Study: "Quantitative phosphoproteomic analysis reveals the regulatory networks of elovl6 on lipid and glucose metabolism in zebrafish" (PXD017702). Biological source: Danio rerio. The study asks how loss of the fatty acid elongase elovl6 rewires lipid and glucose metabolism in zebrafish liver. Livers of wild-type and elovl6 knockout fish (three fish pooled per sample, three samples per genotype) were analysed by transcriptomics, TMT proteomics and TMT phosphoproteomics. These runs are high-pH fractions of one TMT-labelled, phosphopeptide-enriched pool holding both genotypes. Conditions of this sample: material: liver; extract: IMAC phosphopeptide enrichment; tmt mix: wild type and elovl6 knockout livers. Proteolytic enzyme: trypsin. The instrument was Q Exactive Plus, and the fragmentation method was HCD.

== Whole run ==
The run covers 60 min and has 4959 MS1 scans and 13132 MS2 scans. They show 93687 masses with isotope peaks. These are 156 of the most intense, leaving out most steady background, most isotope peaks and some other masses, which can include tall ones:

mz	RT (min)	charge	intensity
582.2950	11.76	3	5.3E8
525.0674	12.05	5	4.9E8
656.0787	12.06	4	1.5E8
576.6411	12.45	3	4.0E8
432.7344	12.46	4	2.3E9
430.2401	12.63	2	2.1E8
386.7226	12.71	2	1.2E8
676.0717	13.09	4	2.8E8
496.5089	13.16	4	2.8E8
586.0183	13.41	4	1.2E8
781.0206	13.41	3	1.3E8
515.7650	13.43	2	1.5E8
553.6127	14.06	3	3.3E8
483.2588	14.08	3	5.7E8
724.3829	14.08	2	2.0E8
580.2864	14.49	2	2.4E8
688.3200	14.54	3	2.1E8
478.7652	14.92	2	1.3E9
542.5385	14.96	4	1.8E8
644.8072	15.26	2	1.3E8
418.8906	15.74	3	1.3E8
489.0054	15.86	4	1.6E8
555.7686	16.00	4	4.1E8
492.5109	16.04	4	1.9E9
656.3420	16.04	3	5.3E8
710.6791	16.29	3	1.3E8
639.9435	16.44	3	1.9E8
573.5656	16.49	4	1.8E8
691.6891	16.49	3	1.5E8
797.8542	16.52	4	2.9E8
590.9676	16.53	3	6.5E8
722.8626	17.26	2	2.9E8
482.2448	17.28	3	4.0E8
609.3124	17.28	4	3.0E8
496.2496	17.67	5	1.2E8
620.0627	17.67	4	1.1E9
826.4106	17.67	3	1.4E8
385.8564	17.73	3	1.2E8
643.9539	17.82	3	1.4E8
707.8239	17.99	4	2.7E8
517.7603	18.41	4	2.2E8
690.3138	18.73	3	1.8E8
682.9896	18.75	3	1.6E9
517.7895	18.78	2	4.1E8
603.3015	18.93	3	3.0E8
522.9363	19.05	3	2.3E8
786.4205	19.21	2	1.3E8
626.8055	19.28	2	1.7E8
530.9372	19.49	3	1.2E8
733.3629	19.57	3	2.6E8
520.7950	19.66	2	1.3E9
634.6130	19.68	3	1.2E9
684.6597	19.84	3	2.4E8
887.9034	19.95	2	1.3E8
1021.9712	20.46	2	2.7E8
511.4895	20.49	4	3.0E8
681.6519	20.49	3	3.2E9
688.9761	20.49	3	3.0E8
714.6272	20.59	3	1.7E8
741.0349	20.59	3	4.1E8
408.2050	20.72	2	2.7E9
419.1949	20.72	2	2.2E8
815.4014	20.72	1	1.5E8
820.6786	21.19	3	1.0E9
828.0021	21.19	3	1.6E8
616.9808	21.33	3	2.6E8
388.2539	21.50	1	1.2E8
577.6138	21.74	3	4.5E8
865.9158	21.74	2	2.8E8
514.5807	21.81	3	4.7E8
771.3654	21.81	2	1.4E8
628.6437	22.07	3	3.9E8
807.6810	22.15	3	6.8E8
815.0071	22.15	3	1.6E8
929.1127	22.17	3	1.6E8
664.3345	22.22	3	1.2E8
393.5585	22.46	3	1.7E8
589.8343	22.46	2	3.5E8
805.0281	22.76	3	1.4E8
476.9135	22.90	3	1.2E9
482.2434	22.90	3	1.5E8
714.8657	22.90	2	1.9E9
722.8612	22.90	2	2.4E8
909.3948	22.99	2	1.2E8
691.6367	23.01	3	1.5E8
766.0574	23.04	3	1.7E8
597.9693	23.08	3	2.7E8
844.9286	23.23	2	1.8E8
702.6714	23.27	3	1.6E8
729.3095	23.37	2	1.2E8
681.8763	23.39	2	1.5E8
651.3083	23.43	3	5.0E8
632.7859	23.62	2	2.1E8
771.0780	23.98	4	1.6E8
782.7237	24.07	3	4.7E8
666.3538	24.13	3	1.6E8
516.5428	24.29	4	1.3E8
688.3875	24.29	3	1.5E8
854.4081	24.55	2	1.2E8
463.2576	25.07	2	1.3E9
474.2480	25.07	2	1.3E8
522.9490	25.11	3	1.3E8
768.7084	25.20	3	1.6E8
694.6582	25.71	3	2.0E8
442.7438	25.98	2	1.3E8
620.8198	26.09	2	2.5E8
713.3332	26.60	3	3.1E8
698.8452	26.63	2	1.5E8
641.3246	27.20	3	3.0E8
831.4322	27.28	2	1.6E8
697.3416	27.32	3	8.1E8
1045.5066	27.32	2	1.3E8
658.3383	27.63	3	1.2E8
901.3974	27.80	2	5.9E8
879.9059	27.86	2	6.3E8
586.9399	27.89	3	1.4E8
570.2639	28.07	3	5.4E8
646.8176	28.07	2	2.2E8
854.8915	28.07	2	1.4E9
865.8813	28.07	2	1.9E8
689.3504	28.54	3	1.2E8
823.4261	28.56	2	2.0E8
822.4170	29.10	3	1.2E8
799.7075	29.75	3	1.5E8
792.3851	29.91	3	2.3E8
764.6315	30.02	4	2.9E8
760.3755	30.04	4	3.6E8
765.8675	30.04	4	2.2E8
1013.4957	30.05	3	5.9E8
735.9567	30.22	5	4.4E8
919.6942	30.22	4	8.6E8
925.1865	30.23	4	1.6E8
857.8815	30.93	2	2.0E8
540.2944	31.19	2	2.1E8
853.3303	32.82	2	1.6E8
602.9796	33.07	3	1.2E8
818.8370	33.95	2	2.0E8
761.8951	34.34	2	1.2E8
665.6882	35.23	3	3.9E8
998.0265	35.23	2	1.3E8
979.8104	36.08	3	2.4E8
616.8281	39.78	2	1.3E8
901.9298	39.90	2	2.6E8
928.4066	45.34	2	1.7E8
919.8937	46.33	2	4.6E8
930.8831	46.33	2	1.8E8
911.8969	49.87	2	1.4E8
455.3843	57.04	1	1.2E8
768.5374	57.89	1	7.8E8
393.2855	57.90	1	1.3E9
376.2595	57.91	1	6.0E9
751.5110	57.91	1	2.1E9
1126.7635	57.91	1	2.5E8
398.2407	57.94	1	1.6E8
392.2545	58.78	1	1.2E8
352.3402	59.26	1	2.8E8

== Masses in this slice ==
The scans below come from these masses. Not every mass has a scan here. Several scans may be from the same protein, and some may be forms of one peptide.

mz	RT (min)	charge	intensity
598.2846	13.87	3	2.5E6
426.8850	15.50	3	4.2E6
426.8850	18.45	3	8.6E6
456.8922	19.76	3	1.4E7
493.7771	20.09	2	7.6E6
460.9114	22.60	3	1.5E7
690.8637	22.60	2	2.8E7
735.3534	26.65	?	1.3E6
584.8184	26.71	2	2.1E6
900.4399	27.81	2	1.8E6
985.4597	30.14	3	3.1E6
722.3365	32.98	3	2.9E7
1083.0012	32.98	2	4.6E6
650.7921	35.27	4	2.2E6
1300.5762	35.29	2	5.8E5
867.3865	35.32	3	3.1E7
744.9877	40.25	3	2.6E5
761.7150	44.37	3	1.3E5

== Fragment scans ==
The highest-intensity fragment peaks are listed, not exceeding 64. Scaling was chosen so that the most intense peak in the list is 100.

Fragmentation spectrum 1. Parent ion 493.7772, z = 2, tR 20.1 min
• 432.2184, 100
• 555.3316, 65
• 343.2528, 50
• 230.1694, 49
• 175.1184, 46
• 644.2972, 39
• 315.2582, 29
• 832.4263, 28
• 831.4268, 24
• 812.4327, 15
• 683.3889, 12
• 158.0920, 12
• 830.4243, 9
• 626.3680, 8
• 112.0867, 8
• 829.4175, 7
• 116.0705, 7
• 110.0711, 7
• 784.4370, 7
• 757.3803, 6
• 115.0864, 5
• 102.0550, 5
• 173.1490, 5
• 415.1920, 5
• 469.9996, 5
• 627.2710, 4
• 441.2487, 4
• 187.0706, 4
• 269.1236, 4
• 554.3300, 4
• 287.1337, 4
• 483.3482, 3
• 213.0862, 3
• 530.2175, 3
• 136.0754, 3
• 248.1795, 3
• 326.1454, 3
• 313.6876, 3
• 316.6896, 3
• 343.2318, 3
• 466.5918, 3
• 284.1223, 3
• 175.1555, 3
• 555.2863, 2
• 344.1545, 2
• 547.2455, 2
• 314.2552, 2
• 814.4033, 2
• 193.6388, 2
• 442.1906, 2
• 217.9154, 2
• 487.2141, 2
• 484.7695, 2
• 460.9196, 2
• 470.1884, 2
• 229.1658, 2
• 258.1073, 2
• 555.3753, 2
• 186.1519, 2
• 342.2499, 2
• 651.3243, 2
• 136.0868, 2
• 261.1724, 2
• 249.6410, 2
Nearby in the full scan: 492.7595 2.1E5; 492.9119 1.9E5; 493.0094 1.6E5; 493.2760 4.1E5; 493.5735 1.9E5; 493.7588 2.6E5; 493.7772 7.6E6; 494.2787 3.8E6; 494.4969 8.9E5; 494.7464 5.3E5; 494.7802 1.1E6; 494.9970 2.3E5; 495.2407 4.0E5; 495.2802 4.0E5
Annotation: 175.1184: y1+ +R, 432.2184: y4+ +AGE, 547.2455: y5+ +D, 644.2972: y6+ +P, 343.2528: b1+ +[+229.1629]-L, 555.3316: b3+ +PD, 626.3680: b4+ +A, 683.3889: b5+ +G, 812.4327: b6+ +E, 158.0920: y1-NH3+, 287.1337: y2-NH3+, 344.1545: y3-NH3+, 415.1920: y4-NH3+, 530.2175: y5-NH3+, 627.2710: y6-NH3+, 315.2582: a1+, 784.4370: a6+, 484.7695: p-H2O++, 187.0706: internal DA, 213.0862: internal PD, 258.1073: internal AGE, 284.1223: internal PDA, 470.1884: internal PDAGE, 102.0550: imm(E), 112.0867: imm(R-NH3), 230.1694: whole tag
Proposed sequence: [+229.1629]-LPDAGER, 0.95

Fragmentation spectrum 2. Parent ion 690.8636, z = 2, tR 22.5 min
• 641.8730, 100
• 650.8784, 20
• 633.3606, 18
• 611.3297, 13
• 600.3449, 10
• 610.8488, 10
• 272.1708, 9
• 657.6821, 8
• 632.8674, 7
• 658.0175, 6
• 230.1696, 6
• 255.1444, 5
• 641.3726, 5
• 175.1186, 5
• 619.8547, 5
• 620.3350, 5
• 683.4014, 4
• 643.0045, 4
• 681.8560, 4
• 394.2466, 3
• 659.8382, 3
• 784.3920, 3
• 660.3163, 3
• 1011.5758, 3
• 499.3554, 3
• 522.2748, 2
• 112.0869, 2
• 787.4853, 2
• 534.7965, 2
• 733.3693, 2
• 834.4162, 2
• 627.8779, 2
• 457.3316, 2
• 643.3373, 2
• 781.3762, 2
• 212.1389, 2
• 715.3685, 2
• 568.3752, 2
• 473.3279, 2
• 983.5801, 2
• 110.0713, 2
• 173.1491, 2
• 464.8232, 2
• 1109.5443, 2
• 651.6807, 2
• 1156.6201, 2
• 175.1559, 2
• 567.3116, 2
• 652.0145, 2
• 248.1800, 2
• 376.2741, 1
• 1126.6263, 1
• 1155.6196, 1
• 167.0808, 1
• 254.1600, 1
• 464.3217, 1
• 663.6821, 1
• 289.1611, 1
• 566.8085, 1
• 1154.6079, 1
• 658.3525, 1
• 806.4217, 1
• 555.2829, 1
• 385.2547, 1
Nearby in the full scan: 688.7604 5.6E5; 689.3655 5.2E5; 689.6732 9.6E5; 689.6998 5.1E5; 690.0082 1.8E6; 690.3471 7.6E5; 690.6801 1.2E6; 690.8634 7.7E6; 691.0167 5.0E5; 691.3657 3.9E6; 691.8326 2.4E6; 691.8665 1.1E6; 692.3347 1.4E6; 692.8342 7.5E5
Annotation: 175.1186: y1+ +R, 272.1708: y2+ +P, 385.2547: y3+ +I, 600.3449: y6+ +GSA, 715.3685: y7+ +D, 499.3554: b2+ +[+229.1629]-LR, 781.3762: b4+ +S[+79.9663]D, 1109.5443: b8+, 555.2829: b8++, 254.1600: y2-H2O+, 255.1444: y2-NH3+, 784.3920: y8-H3PO4+, 568.3752: b3-H3PO4+, 683.4014: b4-H3PO4+, 1011.5758: b8-H3PO4+, 641.8730: p-H3PO4++, 681.8560: p-H2O++, 112.0869: imm(R-NH3), 230.1696: whole tag
Proposed sequence: [+229.1629]-LRS[+79.9663]DGSAIPR, 0.99

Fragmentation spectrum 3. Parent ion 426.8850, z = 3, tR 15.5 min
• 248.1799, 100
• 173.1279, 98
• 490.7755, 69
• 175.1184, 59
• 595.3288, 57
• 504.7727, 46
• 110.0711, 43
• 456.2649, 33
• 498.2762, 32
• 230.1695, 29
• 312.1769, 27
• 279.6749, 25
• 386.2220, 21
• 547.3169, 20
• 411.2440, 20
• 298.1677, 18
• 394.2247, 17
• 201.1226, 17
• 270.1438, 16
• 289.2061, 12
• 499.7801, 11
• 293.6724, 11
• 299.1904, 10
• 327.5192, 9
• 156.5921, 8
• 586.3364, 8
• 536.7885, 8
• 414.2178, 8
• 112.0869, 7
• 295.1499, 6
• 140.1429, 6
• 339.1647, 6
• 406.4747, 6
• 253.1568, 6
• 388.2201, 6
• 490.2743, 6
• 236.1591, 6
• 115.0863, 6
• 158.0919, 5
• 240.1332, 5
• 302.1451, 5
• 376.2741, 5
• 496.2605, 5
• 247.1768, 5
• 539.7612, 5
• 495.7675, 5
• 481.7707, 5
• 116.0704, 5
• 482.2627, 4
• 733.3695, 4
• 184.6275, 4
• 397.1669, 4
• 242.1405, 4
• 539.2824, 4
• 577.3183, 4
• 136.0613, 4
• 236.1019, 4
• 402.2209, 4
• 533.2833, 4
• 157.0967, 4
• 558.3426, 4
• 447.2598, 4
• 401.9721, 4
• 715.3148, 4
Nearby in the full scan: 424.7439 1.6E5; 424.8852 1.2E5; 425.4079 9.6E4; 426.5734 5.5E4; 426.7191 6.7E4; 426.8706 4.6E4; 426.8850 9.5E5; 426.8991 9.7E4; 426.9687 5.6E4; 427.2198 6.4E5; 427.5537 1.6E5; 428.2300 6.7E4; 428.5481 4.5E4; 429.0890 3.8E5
Annotation: 175.1184: y1+ +R, 312.1769: y2+ +H, 156.5921: y2++, 411.2440: y3+ +V, 498.2762: y4+ +S, 595.3288: y5+ +P, 298.1677: y5++, 158.0919: y1-NH3+, 295.1499: y2-NH3+, 577.3183: y5-H2O+, 586.3364: b4-H3PO4+, 289.2061: a1+, 394.2247: p-H3PO4+++, 110.0711: imm(H), 112.0869: imm(R-NH3), 230.1695: whole tag
Proposed sequence: [+229.1629]-SLSS[+79.9663]PSVHR, 0.45; else [+229.1629]-S[+79.9663]LSSPSVHR, 0.40; else [+229.1629]-SLS[+79.9663]SPSVHR, 0.10

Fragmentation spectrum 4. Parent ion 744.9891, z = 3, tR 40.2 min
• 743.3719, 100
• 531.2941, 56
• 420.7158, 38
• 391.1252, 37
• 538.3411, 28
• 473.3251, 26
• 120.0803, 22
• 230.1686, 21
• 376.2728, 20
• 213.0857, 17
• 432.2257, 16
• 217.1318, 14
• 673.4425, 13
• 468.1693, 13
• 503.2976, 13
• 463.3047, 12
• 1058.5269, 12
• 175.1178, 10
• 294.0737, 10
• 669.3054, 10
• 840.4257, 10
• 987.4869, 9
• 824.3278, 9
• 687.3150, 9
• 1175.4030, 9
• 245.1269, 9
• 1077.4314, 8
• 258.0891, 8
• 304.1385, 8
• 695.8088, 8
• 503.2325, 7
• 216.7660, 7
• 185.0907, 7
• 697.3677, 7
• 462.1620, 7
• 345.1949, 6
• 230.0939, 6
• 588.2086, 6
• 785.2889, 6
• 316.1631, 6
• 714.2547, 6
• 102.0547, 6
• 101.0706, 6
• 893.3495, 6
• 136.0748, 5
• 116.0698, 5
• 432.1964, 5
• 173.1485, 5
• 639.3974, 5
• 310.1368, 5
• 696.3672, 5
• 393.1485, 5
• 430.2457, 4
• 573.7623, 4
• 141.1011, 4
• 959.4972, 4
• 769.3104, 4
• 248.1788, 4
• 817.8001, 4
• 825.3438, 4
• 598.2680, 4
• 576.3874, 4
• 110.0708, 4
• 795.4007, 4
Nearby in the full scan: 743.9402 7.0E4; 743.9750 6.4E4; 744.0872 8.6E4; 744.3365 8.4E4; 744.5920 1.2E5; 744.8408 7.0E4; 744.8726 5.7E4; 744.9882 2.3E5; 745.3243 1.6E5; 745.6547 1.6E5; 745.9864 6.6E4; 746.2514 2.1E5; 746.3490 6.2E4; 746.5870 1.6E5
Annotation: 294.0737: y2+ +C[+57.0215]D, 391.1252: y3+ +P, 462.1620: y4+ +A, 824.3278: y7+ +PHQ, 1175.4030: y10+ +PSS[+79.9663], 588.2086: y10++, 345.1949: b1+ +[+229.1629]-D, 432.2257: b2+ +S, 531.2941: b3+ +V, 743.3719: b5+ +PD, 840.4257: b6+ +P, 987.4869: b7+ +F, 1058.5269: b8+ +A, 893.3495: y8-H3PO4+, 1077.4314: y10-H3PO4+, 503.2976: a3+, 959.4972: a7+, 185.0907: internal PS, 213.0857: internal PD, 217.1318: internal PF-CO, 230.0939: internal PC[+57.0215]-CO, 245.1269: internal PF, 258.0891: internal PC[+57.0215], 310.1368: internal PDP, 316.1631: internal PFA, 714.2547: internal PSS[+79.9663]PHQ, 101.0706: imm(Q), 110.0708: imm(H), 120.0803: imm(F), 230.1686: whole tag
Proposed sequence: [+229.1629]-DSVPDPFAPSS[+79.9663]PHQAPC[+57.0215]D, 0.95

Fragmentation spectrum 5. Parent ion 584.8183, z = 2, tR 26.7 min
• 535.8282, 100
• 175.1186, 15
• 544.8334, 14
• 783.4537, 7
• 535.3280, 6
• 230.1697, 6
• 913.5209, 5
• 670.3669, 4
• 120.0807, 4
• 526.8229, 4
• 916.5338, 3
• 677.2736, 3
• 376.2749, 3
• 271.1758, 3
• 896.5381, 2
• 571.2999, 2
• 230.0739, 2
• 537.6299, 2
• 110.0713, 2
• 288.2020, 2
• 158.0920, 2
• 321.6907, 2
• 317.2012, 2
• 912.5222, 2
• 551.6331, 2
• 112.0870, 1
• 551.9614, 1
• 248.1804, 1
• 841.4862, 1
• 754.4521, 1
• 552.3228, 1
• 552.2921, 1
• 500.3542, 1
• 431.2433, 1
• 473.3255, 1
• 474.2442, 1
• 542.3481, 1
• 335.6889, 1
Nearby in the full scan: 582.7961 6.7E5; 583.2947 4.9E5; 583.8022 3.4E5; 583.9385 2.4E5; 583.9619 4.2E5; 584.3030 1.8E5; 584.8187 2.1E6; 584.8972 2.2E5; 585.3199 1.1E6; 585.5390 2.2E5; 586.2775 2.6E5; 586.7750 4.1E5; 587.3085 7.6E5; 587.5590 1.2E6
Annotation: 175.1186: y1+ +R, 288.2020: y2+ +I, 500.3542: y4+ +VI, 317.2012: b1+ +[+229.1629]-S, 431.2433: b2+ +N, 158.0920: y1-NH3+, 271.1758: y2-NH3+, 754.4521: y7-H3PO4+, 571.2999: b4-H3PO4+, 670.3669: b5-H3PO4+, 783.4537: b6-H3PO4+, 896.5381: b7-H3PO4+, 535.8282: p-H3PO4++, 112.0870: imm(R-NH3), 230.1697: whole tag
Proposed sequence: [+229.1629]-SNAS[+79.9663]VIIR, 0.99

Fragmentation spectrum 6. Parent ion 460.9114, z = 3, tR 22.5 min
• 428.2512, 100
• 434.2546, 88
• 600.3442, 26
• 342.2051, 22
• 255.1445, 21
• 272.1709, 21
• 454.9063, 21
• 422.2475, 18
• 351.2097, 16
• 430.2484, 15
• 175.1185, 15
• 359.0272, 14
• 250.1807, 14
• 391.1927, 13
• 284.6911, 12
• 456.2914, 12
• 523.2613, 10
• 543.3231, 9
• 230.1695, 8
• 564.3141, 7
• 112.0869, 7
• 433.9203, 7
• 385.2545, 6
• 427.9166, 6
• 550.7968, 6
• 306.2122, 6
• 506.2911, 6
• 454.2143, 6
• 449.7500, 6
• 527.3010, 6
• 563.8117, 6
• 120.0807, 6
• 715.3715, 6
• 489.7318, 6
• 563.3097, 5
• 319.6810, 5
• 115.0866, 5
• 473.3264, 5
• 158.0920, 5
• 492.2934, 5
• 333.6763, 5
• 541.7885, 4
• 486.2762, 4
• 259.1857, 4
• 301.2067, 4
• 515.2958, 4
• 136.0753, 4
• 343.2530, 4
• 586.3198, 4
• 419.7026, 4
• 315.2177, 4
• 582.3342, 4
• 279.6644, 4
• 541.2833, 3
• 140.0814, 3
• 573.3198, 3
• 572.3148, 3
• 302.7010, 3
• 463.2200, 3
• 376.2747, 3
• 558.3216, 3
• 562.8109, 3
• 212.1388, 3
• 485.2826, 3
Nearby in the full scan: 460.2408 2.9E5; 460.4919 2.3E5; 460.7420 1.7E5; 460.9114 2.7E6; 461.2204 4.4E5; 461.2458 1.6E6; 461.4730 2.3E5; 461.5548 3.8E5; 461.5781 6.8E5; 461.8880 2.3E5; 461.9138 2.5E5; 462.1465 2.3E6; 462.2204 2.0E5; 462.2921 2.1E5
The same neutral mass as scan 2, at another charge and at about the same time. Shared peaks include scan 2's y1+, y2+, y3+, y6+ and y7+.
Annotation: 175.1185: y1+ +R, 272.1709: y2+ +P, 385.2545: y3+ +I, 456.2914: y4+ +A, 543.3231: y5+ +S, 600.3442: y6+ +G, 715.3715: y7+ +D, 343.2530: b1+ +[+229.1629]-L, 250.1807: b2++ +R, 333.6763: b3++ +S[+79.9663], 391.1927: b4++ +D, 419.7026: b5++ +G, 463.2200: b6++ +S, 158.0920: y1-NH3+, 255.1445: y2-NH3+, 582.3342: y6-H2O+, 284.6911: b3-H3PO4++, 342.2051: b4-H3PO4++, 454.2143: b6-H2O++, 449.7500: b7-H3PO4++, 489.7318: b7-H2O++, 506.2911: b8-H3PO4++, 428.2512: p-H3PO4+++, 454.9063: p-H2O+++, 112.0869: imm(R-NH3), 230.1695: whole tag
Proposed sequence: [+229.1629]-LRS[+79.9663]DGSAIPR, 0.99

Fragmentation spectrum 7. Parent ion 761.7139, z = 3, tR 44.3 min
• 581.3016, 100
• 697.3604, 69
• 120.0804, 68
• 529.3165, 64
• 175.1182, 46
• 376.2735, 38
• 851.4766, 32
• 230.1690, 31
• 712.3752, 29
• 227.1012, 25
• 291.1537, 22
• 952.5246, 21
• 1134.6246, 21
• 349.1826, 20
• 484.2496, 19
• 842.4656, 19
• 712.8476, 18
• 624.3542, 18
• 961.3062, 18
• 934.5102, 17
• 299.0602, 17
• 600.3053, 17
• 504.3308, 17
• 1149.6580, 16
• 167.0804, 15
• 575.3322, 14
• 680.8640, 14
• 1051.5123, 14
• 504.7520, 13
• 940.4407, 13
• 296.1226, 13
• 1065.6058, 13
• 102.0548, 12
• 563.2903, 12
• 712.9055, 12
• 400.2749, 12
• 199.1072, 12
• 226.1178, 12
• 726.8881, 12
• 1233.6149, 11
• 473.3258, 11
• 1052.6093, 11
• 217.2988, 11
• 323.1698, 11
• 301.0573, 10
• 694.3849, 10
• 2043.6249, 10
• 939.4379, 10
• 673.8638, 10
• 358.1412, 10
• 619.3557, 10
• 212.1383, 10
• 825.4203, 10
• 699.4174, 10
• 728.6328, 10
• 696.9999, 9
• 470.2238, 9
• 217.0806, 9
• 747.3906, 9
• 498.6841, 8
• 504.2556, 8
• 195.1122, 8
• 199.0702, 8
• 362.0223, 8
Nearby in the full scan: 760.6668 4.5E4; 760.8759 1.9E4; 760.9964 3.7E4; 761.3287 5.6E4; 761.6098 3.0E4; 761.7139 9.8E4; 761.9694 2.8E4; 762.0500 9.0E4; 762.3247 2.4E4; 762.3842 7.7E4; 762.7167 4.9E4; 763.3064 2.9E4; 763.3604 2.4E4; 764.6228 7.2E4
Annotation: 175.1182: y1+ +R, 484.2496: y4+ +PPD, 581.3016: y5+ +P, 291.1537: y5++, 694.3849: y6+ +I, 825.4203: y7+ +M, 1051.5123: y9+ +PE, 400.2749: b2+ +[+229.1629]-GI, 529.3165: b3+ +E, 851.4766: b6+ +PPQ, 952.5246: b7+ +T, 1065.6058: b8+ +L, 563.2903: y5-H2O+, 1233.6149: y11-H3PO4+, 934.5102: b7-H2O+, 1134.6246: b9-H3PO4+, 323.1698: internal PPQ, 358.1412: internal PEM, 102.0548: imm(E), 230.1690: whole tag
Proposed sequence: [+229.1629]-GIEPPQTLS[+79.9663]PEMIPPPDR, 0.99

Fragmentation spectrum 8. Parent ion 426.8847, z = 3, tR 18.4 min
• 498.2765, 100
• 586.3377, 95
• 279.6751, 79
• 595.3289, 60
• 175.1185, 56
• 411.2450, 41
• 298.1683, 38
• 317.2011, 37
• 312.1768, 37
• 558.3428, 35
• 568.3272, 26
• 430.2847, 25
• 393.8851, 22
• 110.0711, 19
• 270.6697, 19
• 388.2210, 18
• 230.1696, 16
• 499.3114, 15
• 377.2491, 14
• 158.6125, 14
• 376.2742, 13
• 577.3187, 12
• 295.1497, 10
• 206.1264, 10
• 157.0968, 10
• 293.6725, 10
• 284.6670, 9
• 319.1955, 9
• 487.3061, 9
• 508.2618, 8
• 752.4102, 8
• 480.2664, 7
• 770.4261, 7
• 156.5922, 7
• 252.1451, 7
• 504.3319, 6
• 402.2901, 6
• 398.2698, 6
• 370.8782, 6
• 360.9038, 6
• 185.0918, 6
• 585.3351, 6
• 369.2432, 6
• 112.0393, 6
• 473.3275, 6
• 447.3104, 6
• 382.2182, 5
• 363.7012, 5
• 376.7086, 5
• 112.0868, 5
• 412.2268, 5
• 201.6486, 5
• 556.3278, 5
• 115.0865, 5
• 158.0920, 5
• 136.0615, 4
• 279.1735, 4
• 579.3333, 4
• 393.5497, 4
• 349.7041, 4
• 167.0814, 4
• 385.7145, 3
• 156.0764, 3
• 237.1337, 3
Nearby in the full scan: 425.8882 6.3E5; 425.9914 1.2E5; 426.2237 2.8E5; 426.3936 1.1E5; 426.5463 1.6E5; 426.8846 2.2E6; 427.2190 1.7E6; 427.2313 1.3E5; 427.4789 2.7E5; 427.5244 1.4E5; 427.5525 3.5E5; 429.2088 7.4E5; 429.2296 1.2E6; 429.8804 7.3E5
Annotation: 175.1185: y1+ +R, 312.1768: y2+ +H, 156.5922: y2++, 411.2450: y3+ +V, 206.1264: y3++, 498.2765: y4+ +S, 595.3289: y5+ +P, 298.1683: y5++, 317.2011: b1+ +[+229.1629]-S, 430.2847: b2+ +L, 158.0920: y1-NH3+, 295.1497: y2-NH3+, 480.2664: y4-H2O+, 577.3187: y5-H2O+, 499.3114: b3-H2O+, 586.3377: b4-H3PO4+, 770.4261: b6-H3PO4+, 402.2901: a2+, 157.0968: internal PS-CO, 167.0814: internal PS-H2O, 185.0918: internal PS, 237.1337: internal VH, 110.0711: imm(H), 112.0868: imm(R-NH3), 230.1696: whole tag
Proposed sequence: [+229.1629]-SLSS[+79.9663]PSVHR, 0.60; else [+229.1629]-SLS[+79.9663]SPSVHR, 0.35

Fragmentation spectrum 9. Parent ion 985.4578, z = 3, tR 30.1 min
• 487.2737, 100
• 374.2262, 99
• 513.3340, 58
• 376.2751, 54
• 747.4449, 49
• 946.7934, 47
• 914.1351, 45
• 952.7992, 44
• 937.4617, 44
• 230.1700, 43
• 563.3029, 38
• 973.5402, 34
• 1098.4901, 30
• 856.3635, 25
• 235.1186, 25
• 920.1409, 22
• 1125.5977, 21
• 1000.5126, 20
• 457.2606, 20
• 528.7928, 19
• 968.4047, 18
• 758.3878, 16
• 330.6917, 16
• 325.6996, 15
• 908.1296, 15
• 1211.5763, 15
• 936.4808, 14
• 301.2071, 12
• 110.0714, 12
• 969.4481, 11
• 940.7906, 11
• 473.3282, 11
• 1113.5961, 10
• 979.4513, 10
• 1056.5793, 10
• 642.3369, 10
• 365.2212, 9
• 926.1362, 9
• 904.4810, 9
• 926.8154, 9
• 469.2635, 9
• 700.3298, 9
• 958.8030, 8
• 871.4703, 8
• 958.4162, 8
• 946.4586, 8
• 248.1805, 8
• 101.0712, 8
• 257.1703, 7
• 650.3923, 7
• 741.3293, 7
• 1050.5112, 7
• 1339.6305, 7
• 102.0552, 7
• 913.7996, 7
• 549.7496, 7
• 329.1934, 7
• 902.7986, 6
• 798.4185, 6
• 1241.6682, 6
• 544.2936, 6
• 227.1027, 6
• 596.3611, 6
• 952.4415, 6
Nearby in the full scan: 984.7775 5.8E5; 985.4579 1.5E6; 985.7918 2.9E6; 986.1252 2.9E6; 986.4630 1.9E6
Annotation: 376.2751: y1+ +K[+229.1629], 513.3340: y2+ +H, 257.1703: y2++, 650.3923: y3+ +H, 325.6996: y3++, 747.4449: y4+ +P, 374.2262: y4++, 973.5402: y6+ +PE, 487.2737: y6++, 700.3298: y10++, 301.2071: b1+ +[+229.1629]-A, 856.3635: b6+, 969.4481: b7+ +L, 1098.4901: b8+ +E, 1211.5763: b9+ +I, 1339.6305: b10+ +Q, 1056.5793: y7-H3PO4+, 528.7928: y7-H3PO4++, 457.2606: b3-H3PO4+, 544.2936: b4-H3PO4+, 758.3878: b6-H3PO4+, 871.4703: b7-H3PO4+, 1000.5126: b8-H3PO4+, 1113.5961: b9-H3PO4+, 952.7992: p-H3PO4+++, 979.4513: p-H2O+++, 227.1027: internal PE, 235.1186: internal PH, 101.0712: imm(Q), 102.0552: imm(E), 110.0714: imm(H), 230.1700: whole tag
Proposed sequence: [+229.1629]-ASS[+79.9663]SVDLEIQSEGTST[+79.9663]PEPHHK[+229.1629], 0.55; else [+229.1629]-ASSS[+79.9663]VDLEIQSEGTST[+79.9663]PEPHHK[+229.1629], 0.20; else [+229.1629]-AS[+79.9663]SSVDLEIQSEGTST[+79.9663]PEPHHK[+229.1629], 0.15

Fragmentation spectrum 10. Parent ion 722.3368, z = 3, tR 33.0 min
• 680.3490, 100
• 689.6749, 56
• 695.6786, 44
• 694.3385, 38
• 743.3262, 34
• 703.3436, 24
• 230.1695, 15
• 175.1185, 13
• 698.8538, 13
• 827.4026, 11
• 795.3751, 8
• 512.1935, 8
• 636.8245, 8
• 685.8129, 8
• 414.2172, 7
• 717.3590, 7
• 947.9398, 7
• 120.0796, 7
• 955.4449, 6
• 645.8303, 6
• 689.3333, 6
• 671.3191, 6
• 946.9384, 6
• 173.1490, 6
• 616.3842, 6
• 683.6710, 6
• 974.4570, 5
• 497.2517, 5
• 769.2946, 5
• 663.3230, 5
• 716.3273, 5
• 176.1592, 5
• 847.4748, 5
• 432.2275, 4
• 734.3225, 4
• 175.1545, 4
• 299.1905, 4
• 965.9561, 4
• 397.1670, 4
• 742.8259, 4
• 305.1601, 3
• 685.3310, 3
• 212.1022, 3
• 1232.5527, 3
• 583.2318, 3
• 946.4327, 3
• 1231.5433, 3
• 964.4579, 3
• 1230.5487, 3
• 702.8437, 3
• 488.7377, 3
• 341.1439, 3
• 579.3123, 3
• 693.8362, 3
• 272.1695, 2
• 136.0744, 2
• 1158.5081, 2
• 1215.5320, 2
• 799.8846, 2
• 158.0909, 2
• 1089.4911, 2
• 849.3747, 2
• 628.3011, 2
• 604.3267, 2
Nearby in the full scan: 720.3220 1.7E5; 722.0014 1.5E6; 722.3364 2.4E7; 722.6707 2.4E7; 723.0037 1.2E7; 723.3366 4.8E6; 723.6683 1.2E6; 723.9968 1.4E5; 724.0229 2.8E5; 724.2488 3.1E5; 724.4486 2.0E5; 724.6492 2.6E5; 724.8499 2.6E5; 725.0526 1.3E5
Annotation: 175.1185: y1+ +R, 680.3490: y5+, 795.3751: y6+ +D, 698.8538: y9++ +K[+229.1629]ED, 827.4026: y12++ +AAD, 397.1670: b1+ +[+229.1629]-S[+79.9663], 512.1935: b2+ +D, 583.2318: b3+ +A, 769.2946: b5+ +AD, 628.3011: b7++ +K[+229.1629]E, 685.8129: b8++ +D, 743.3262: b9++ +D, 158.0909: y1-NH3+, 305.1601: y2-NH3+, 663.3230: y5-NH3+, 414.2172: b2-H3PO4+, 671.3191: b5-H3PO4+, 579.3123: b7-H3PO4++, 636.8245: b8-H3PO4++, 694.3385: b9-H3PO4++, 734.3225: b9-H2O++, 799.8846: b11-H3PO4++, 689.6749: p-H3PO4+++, 716.3273: p-H2O+++, 212.1022: internal PN, 717.3590: internal DK[+229.1629]ED, 120.0796: imm(F), 230.1695: whole tag
Proposed sequence: [+229.1629]-S[+79.9663]DAADK[+229.1629]EDDPNFFR, 0.99

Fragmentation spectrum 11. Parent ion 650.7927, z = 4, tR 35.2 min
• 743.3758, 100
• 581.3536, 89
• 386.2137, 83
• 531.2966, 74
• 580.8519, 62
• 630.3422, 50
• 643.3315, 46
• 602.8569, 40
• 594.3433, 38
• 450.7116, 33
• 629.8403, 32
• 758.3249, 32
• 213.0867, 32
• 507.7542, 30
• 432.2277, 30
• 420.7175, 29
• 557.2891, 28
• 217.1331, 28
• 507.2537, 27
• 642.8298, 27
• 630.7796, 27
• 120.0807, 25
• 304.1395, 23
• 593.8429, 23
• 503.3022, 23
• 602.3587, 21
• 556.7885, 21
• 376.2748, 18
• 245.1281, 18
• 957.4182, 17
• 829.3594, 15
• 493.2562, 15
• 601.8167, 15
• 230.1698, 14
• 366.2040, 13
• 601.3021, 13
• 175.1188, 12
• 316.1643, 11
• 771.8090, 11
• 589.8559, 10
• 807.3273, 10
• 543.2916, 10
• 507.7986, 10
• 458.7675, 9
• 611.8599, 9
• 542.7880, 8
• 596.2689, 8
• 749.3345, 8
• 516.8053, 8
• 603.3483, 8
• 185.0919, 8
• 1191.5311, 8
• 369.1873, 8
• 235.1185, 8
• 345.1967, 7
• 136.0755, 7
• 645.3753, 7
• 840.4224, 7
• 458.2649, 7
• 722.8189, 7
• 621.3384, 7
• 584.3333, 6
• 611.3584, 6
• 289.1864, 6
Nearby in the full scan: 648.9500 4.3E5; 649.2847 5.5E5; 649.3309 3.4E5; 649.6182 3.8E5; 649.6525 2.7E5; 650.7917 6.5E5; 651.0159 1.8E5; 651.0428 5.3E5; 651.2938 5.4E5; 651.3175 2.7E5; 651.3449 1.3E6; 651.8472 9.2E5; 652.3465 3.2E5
Compared with scan 4, this peptide measures about 367.20 Da heavier. The peaks in common include scan 4's b1+, b2+, b3+, b5+ and b6+. Moved by the same mass, divided by the ion's charge: that scan's y3+ to 758.3249 (y6+ here), y4+ to 829.3594 (y7+ here), y7+ to 1191.5311 (y10+ here), y10++ to 771.8090 (y13++ here).
Annotation: 175.1188: y1+ +R, 386.2137: y3+ +PN, 758.3249: y6+ +PC[+57.0215]D, 829.3594: y7+ +A, 957.4182: y8+ +Q, 1191.5311: y10+ +PH, 596.2689: y10++, 771.8090: y13++ +PSS[+79.9663], 807.3273: y14++ +A, 345.1967: b1+ +[+229.1629]-D, 432.2277: b2+ +S, 531.2966: b3+ +V, 743.3758: b5+ +PD, 840.4224: b6+ +P, 369.1873: y3-NH3+, 630.7796: y11-H3PO4++, 722.8189: y13-H3PO4++, 503.3022: a3+, 316.1643: internal PFA, 120.0807: imm(F), 230.1698: whole tag
Proposed sequence: [+229.1629]-DSVPDPFAPSS[+79.9663]PHQAPC[+57.0215]DPNR, 0.95

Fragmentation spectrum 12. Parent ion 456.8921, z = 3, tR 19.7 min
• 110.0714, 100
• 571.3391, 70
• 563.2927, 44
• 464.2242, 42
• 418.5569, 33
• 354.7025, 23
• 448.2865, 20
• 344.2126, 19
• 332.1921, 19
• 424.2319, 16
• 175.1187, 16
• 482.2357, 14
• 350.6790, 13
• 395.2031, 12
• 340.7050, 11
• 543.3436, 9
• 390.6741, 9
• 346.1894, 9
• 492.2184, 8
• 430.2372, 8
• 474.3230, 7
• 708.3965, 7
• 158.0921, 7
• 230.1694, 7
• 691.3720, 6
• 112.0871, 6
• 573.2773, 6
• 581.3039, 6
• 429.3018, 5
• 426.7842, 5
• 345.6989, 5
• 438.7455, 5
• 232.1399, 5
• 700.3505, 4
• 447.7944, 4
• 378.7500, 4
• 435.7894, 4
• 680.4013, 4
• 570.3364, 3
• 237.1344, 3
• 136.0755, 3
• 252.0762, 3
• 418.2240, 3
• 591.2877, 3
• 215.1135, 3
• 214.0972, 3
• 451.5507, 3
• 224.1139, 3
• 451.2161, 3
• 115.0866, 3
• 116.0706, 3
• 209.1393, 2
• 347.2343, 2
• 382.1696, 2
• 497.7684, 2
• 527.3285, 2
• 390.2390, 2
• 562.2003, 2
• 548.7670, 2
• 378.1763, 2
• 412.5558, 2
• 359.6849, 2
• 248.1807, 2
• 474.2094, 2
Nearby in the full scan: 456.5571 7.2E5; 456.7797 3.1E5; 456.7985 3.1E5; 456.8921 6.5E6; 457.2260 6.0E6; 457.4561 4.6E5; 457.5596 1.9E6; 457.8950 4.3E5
Annotation: 175.1187: y1+ +R, 232.1399: y2+ +G, 395.2031: y3+ +Y, 562.2003: y4+ +S[+79.9663], 344.2126: b1+ +[+229.1629]-N, 571.3391: b3+ +LN, 708.3965: b4+ +H, 354.7025: b4++, 158.0921: y1-NH3+, 215.1135: y2-NH3+, 378.1763: y3-NH3+, 464.2242: y4-H3PO4+, 563.2927: y5-H3PO4+, 700.3505: y6-H3PO4+, 350.6790: y6-H3PO4++, 691.3720: b4-NH3+, 345.6989: b4-H2O++, 346.1894: b4-NH3++, 438.7455: b6-H3PO4++, 429.3018: a2+, 543.3436: a3+, 680.4013: a4+, 424.2319: p-H3PO4+++, 451.2161: p-NH3+++, 209.1393: internal HV-CO, 237.1344: internal HV, 110.0714: imm(H), 112.0871: imm(R-NH3), 136.0755: imm(Y), 230.1694: whole tag, 451.5507: p-NH3+++ M+1
Proposed sequence: [+229.1629]-NLNHVS[+79.9663]YGR, 0.99

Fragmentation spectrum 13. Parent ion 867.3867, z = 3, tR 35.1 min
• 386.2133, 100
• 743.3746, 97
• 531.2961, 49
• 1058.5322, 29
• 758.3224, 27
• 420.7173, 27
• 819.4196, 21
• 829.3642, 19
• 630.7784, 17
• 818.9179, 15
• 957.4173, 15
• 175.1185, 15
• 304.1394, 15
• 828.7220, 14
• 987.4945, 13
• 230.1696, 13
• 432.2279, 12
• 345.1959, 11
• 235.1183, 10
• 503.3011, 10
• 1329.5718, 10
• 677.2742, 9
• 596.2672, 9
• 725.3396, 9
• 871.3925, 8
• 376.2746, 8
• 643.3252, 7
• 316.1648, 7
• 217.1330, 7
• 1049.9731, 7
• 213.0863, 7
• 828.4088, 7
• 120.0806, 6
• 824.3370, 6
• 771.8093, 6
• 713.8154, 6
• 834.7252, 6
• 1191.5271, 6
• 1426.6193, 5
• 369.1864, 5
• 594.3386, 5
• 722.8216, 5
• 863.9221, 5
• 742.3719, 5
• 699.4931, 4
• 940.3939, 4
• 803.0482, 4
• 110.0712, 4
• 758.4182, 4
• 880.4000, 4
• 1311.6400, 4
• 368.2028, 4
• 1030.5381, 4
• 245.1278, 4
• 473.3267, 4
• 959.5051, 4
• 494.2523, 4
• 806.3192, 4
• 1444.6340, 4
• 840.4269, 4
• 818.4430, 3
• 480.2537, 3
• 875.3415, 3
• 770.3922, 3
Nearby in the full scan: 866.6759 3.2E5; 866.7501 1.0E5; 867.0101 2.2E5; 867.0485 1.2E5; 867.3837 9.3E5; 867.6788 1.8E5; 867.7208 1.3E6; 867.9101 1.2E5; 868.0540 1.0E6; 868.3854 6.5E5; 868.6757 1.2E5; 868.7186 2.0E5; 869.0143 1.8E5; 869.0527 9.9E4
Same neutral mass as scan 11, at another charge and at about the same time. Recurring here: scan 11's y1+, y3+, y6+, y7+, y8+, y10+, y10++ and y13++.
Annotation: 175.1185: y1+ +R, 386.2133: y3+ +PN, 758.3224: y6+ +PC[+57.0215]D, 829.3642: y7+ +A, 957.4173: y8+ +Q, 1191.5271: y10+ +PH, 596.2672: y10++, 771.8093: y13++ +PSS[+79.9663], 345.1959: b1+ +[+229.1629]-D, 432.2279: b2+ +S, 531.2961: b3+ +V, 743.3746: b5+ +PD, 840.4269: b6+ +P, 987.4945: b7+ +F, 1058.5322: b8+ +A, 368.2028: y3-H2O+, 369.1864: y3-NH3+, 940.3939: y8-NH3+, 630.7784: y11-H3PO4++, 1444.6340: y13-H3PO4+, 722.8216: y13-H3PO4++, 880.4000: y16-H3PO4++, 1311.6400: b11-H3PO4+, 503.3011: a3+, 959.5051: a7+, 1030.5381: a8+, 834.7252: p-H3PO4+++, 213.0863: internal PD, 217.1330: internal PF-CO, 235.1183: internal PH, 245.1278: internal PF, 316.1648: internal PFA, 110.0712: imm(H), 120.0806: imm(F), 230.1696: whole tag
Proposed sequence: [+229.1629]-DSVPDPFAPSS[+79.9663]PHQAPC[+57.0215]DPNR, 0.95

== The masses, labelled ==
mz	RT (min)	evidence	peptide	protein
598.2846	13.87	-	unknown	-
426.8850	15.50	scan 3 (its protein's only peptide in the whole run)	[+229.1629]-SLSS[+79.9663]PSVHR (site uncertain)	kif13ba (rests on one peptide)
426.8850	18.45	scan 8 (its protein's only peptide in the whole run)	[+229.1629]-SLSS[+79.9663]PSVHR (site uncertain)	kif13ba (rests on one peptide)
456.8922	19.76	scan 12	[+229.1629]-NLNHVS[+79.9663]YGR	glud1b
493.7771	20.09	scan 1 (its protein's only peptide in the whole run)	[+229.1629]-LPDAGER	bsg (rests on one peptide)
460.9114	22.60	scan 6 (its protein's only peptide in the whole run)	[+229.1629]-LRS[+79.9663]DGSAIPR	srgap3 (rests on one peptide)
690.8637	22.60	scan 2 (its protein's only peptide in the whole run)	[+229.1629]-LRS[+79.9663]DGSAIPR	srgap3 (rests on one peptide)
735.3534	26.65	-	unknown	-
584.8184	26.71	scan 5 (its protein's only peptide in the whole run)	[+229.1629]-SNAS[+79.9663]VIIR	prrg4 (rests on one peptide)
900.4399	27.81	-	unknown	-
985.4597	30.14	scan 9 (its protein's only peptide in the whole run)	[+229.1629]-ASS[+79.9663]SVDLEIQSEGTST[+79.9663]PEPHHK[+229.1629] (site uncertain)	cdc42ep4a (rests on one peptide)
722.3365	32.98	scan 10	[+229.1629]-S[+79.9663]DAADK[+229.1629]EDDPNFFR	glud1b
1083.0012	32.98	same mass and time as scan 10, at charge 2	[+229.1629]-S[+79.9663]DAADK[+229.1629]EDDPNFFR	glud1b
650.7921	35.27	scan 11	[+229.1629]-DSVPDPFAPSS[+79.9663]PHQAPC[+57.0215]DPNR	eps15
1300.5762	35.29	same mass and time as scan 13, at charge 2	[+229.1629]-DSVPDPFAPSS[+79.9663]PHQAPC[+57.0215]DPNR	eps15
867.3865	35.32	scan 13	[+229.1629]-DSVPDPFAPSS[+79.9663]PHQAPC[+57.0215]DPNR	eps15
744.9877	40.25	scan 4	[+229.1629]-DSVPDPFAPSS[+79.9663]PHQAPC[+57.0215]D	eps15
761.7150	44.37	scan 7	[+229.1629]-GIEPPQTLS[+79.9663]PEMIPPPDR	eps15

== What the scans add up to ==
- Scans 4, 7, 11 and 13: 3 peptides of Epidermal growth factor receptor pathway substrate 15 (eps15, F1QIJ6). These scans cover residues 330-347 and 967-987 of its 1039 residues.
- Scans 10 and 12: 2 peptides of glutamate dehydrogenase [NAD(P)(+)] (glud1b, Q6P3L9). These scans cover residues 39-52 and 429-437 of its 542 residues.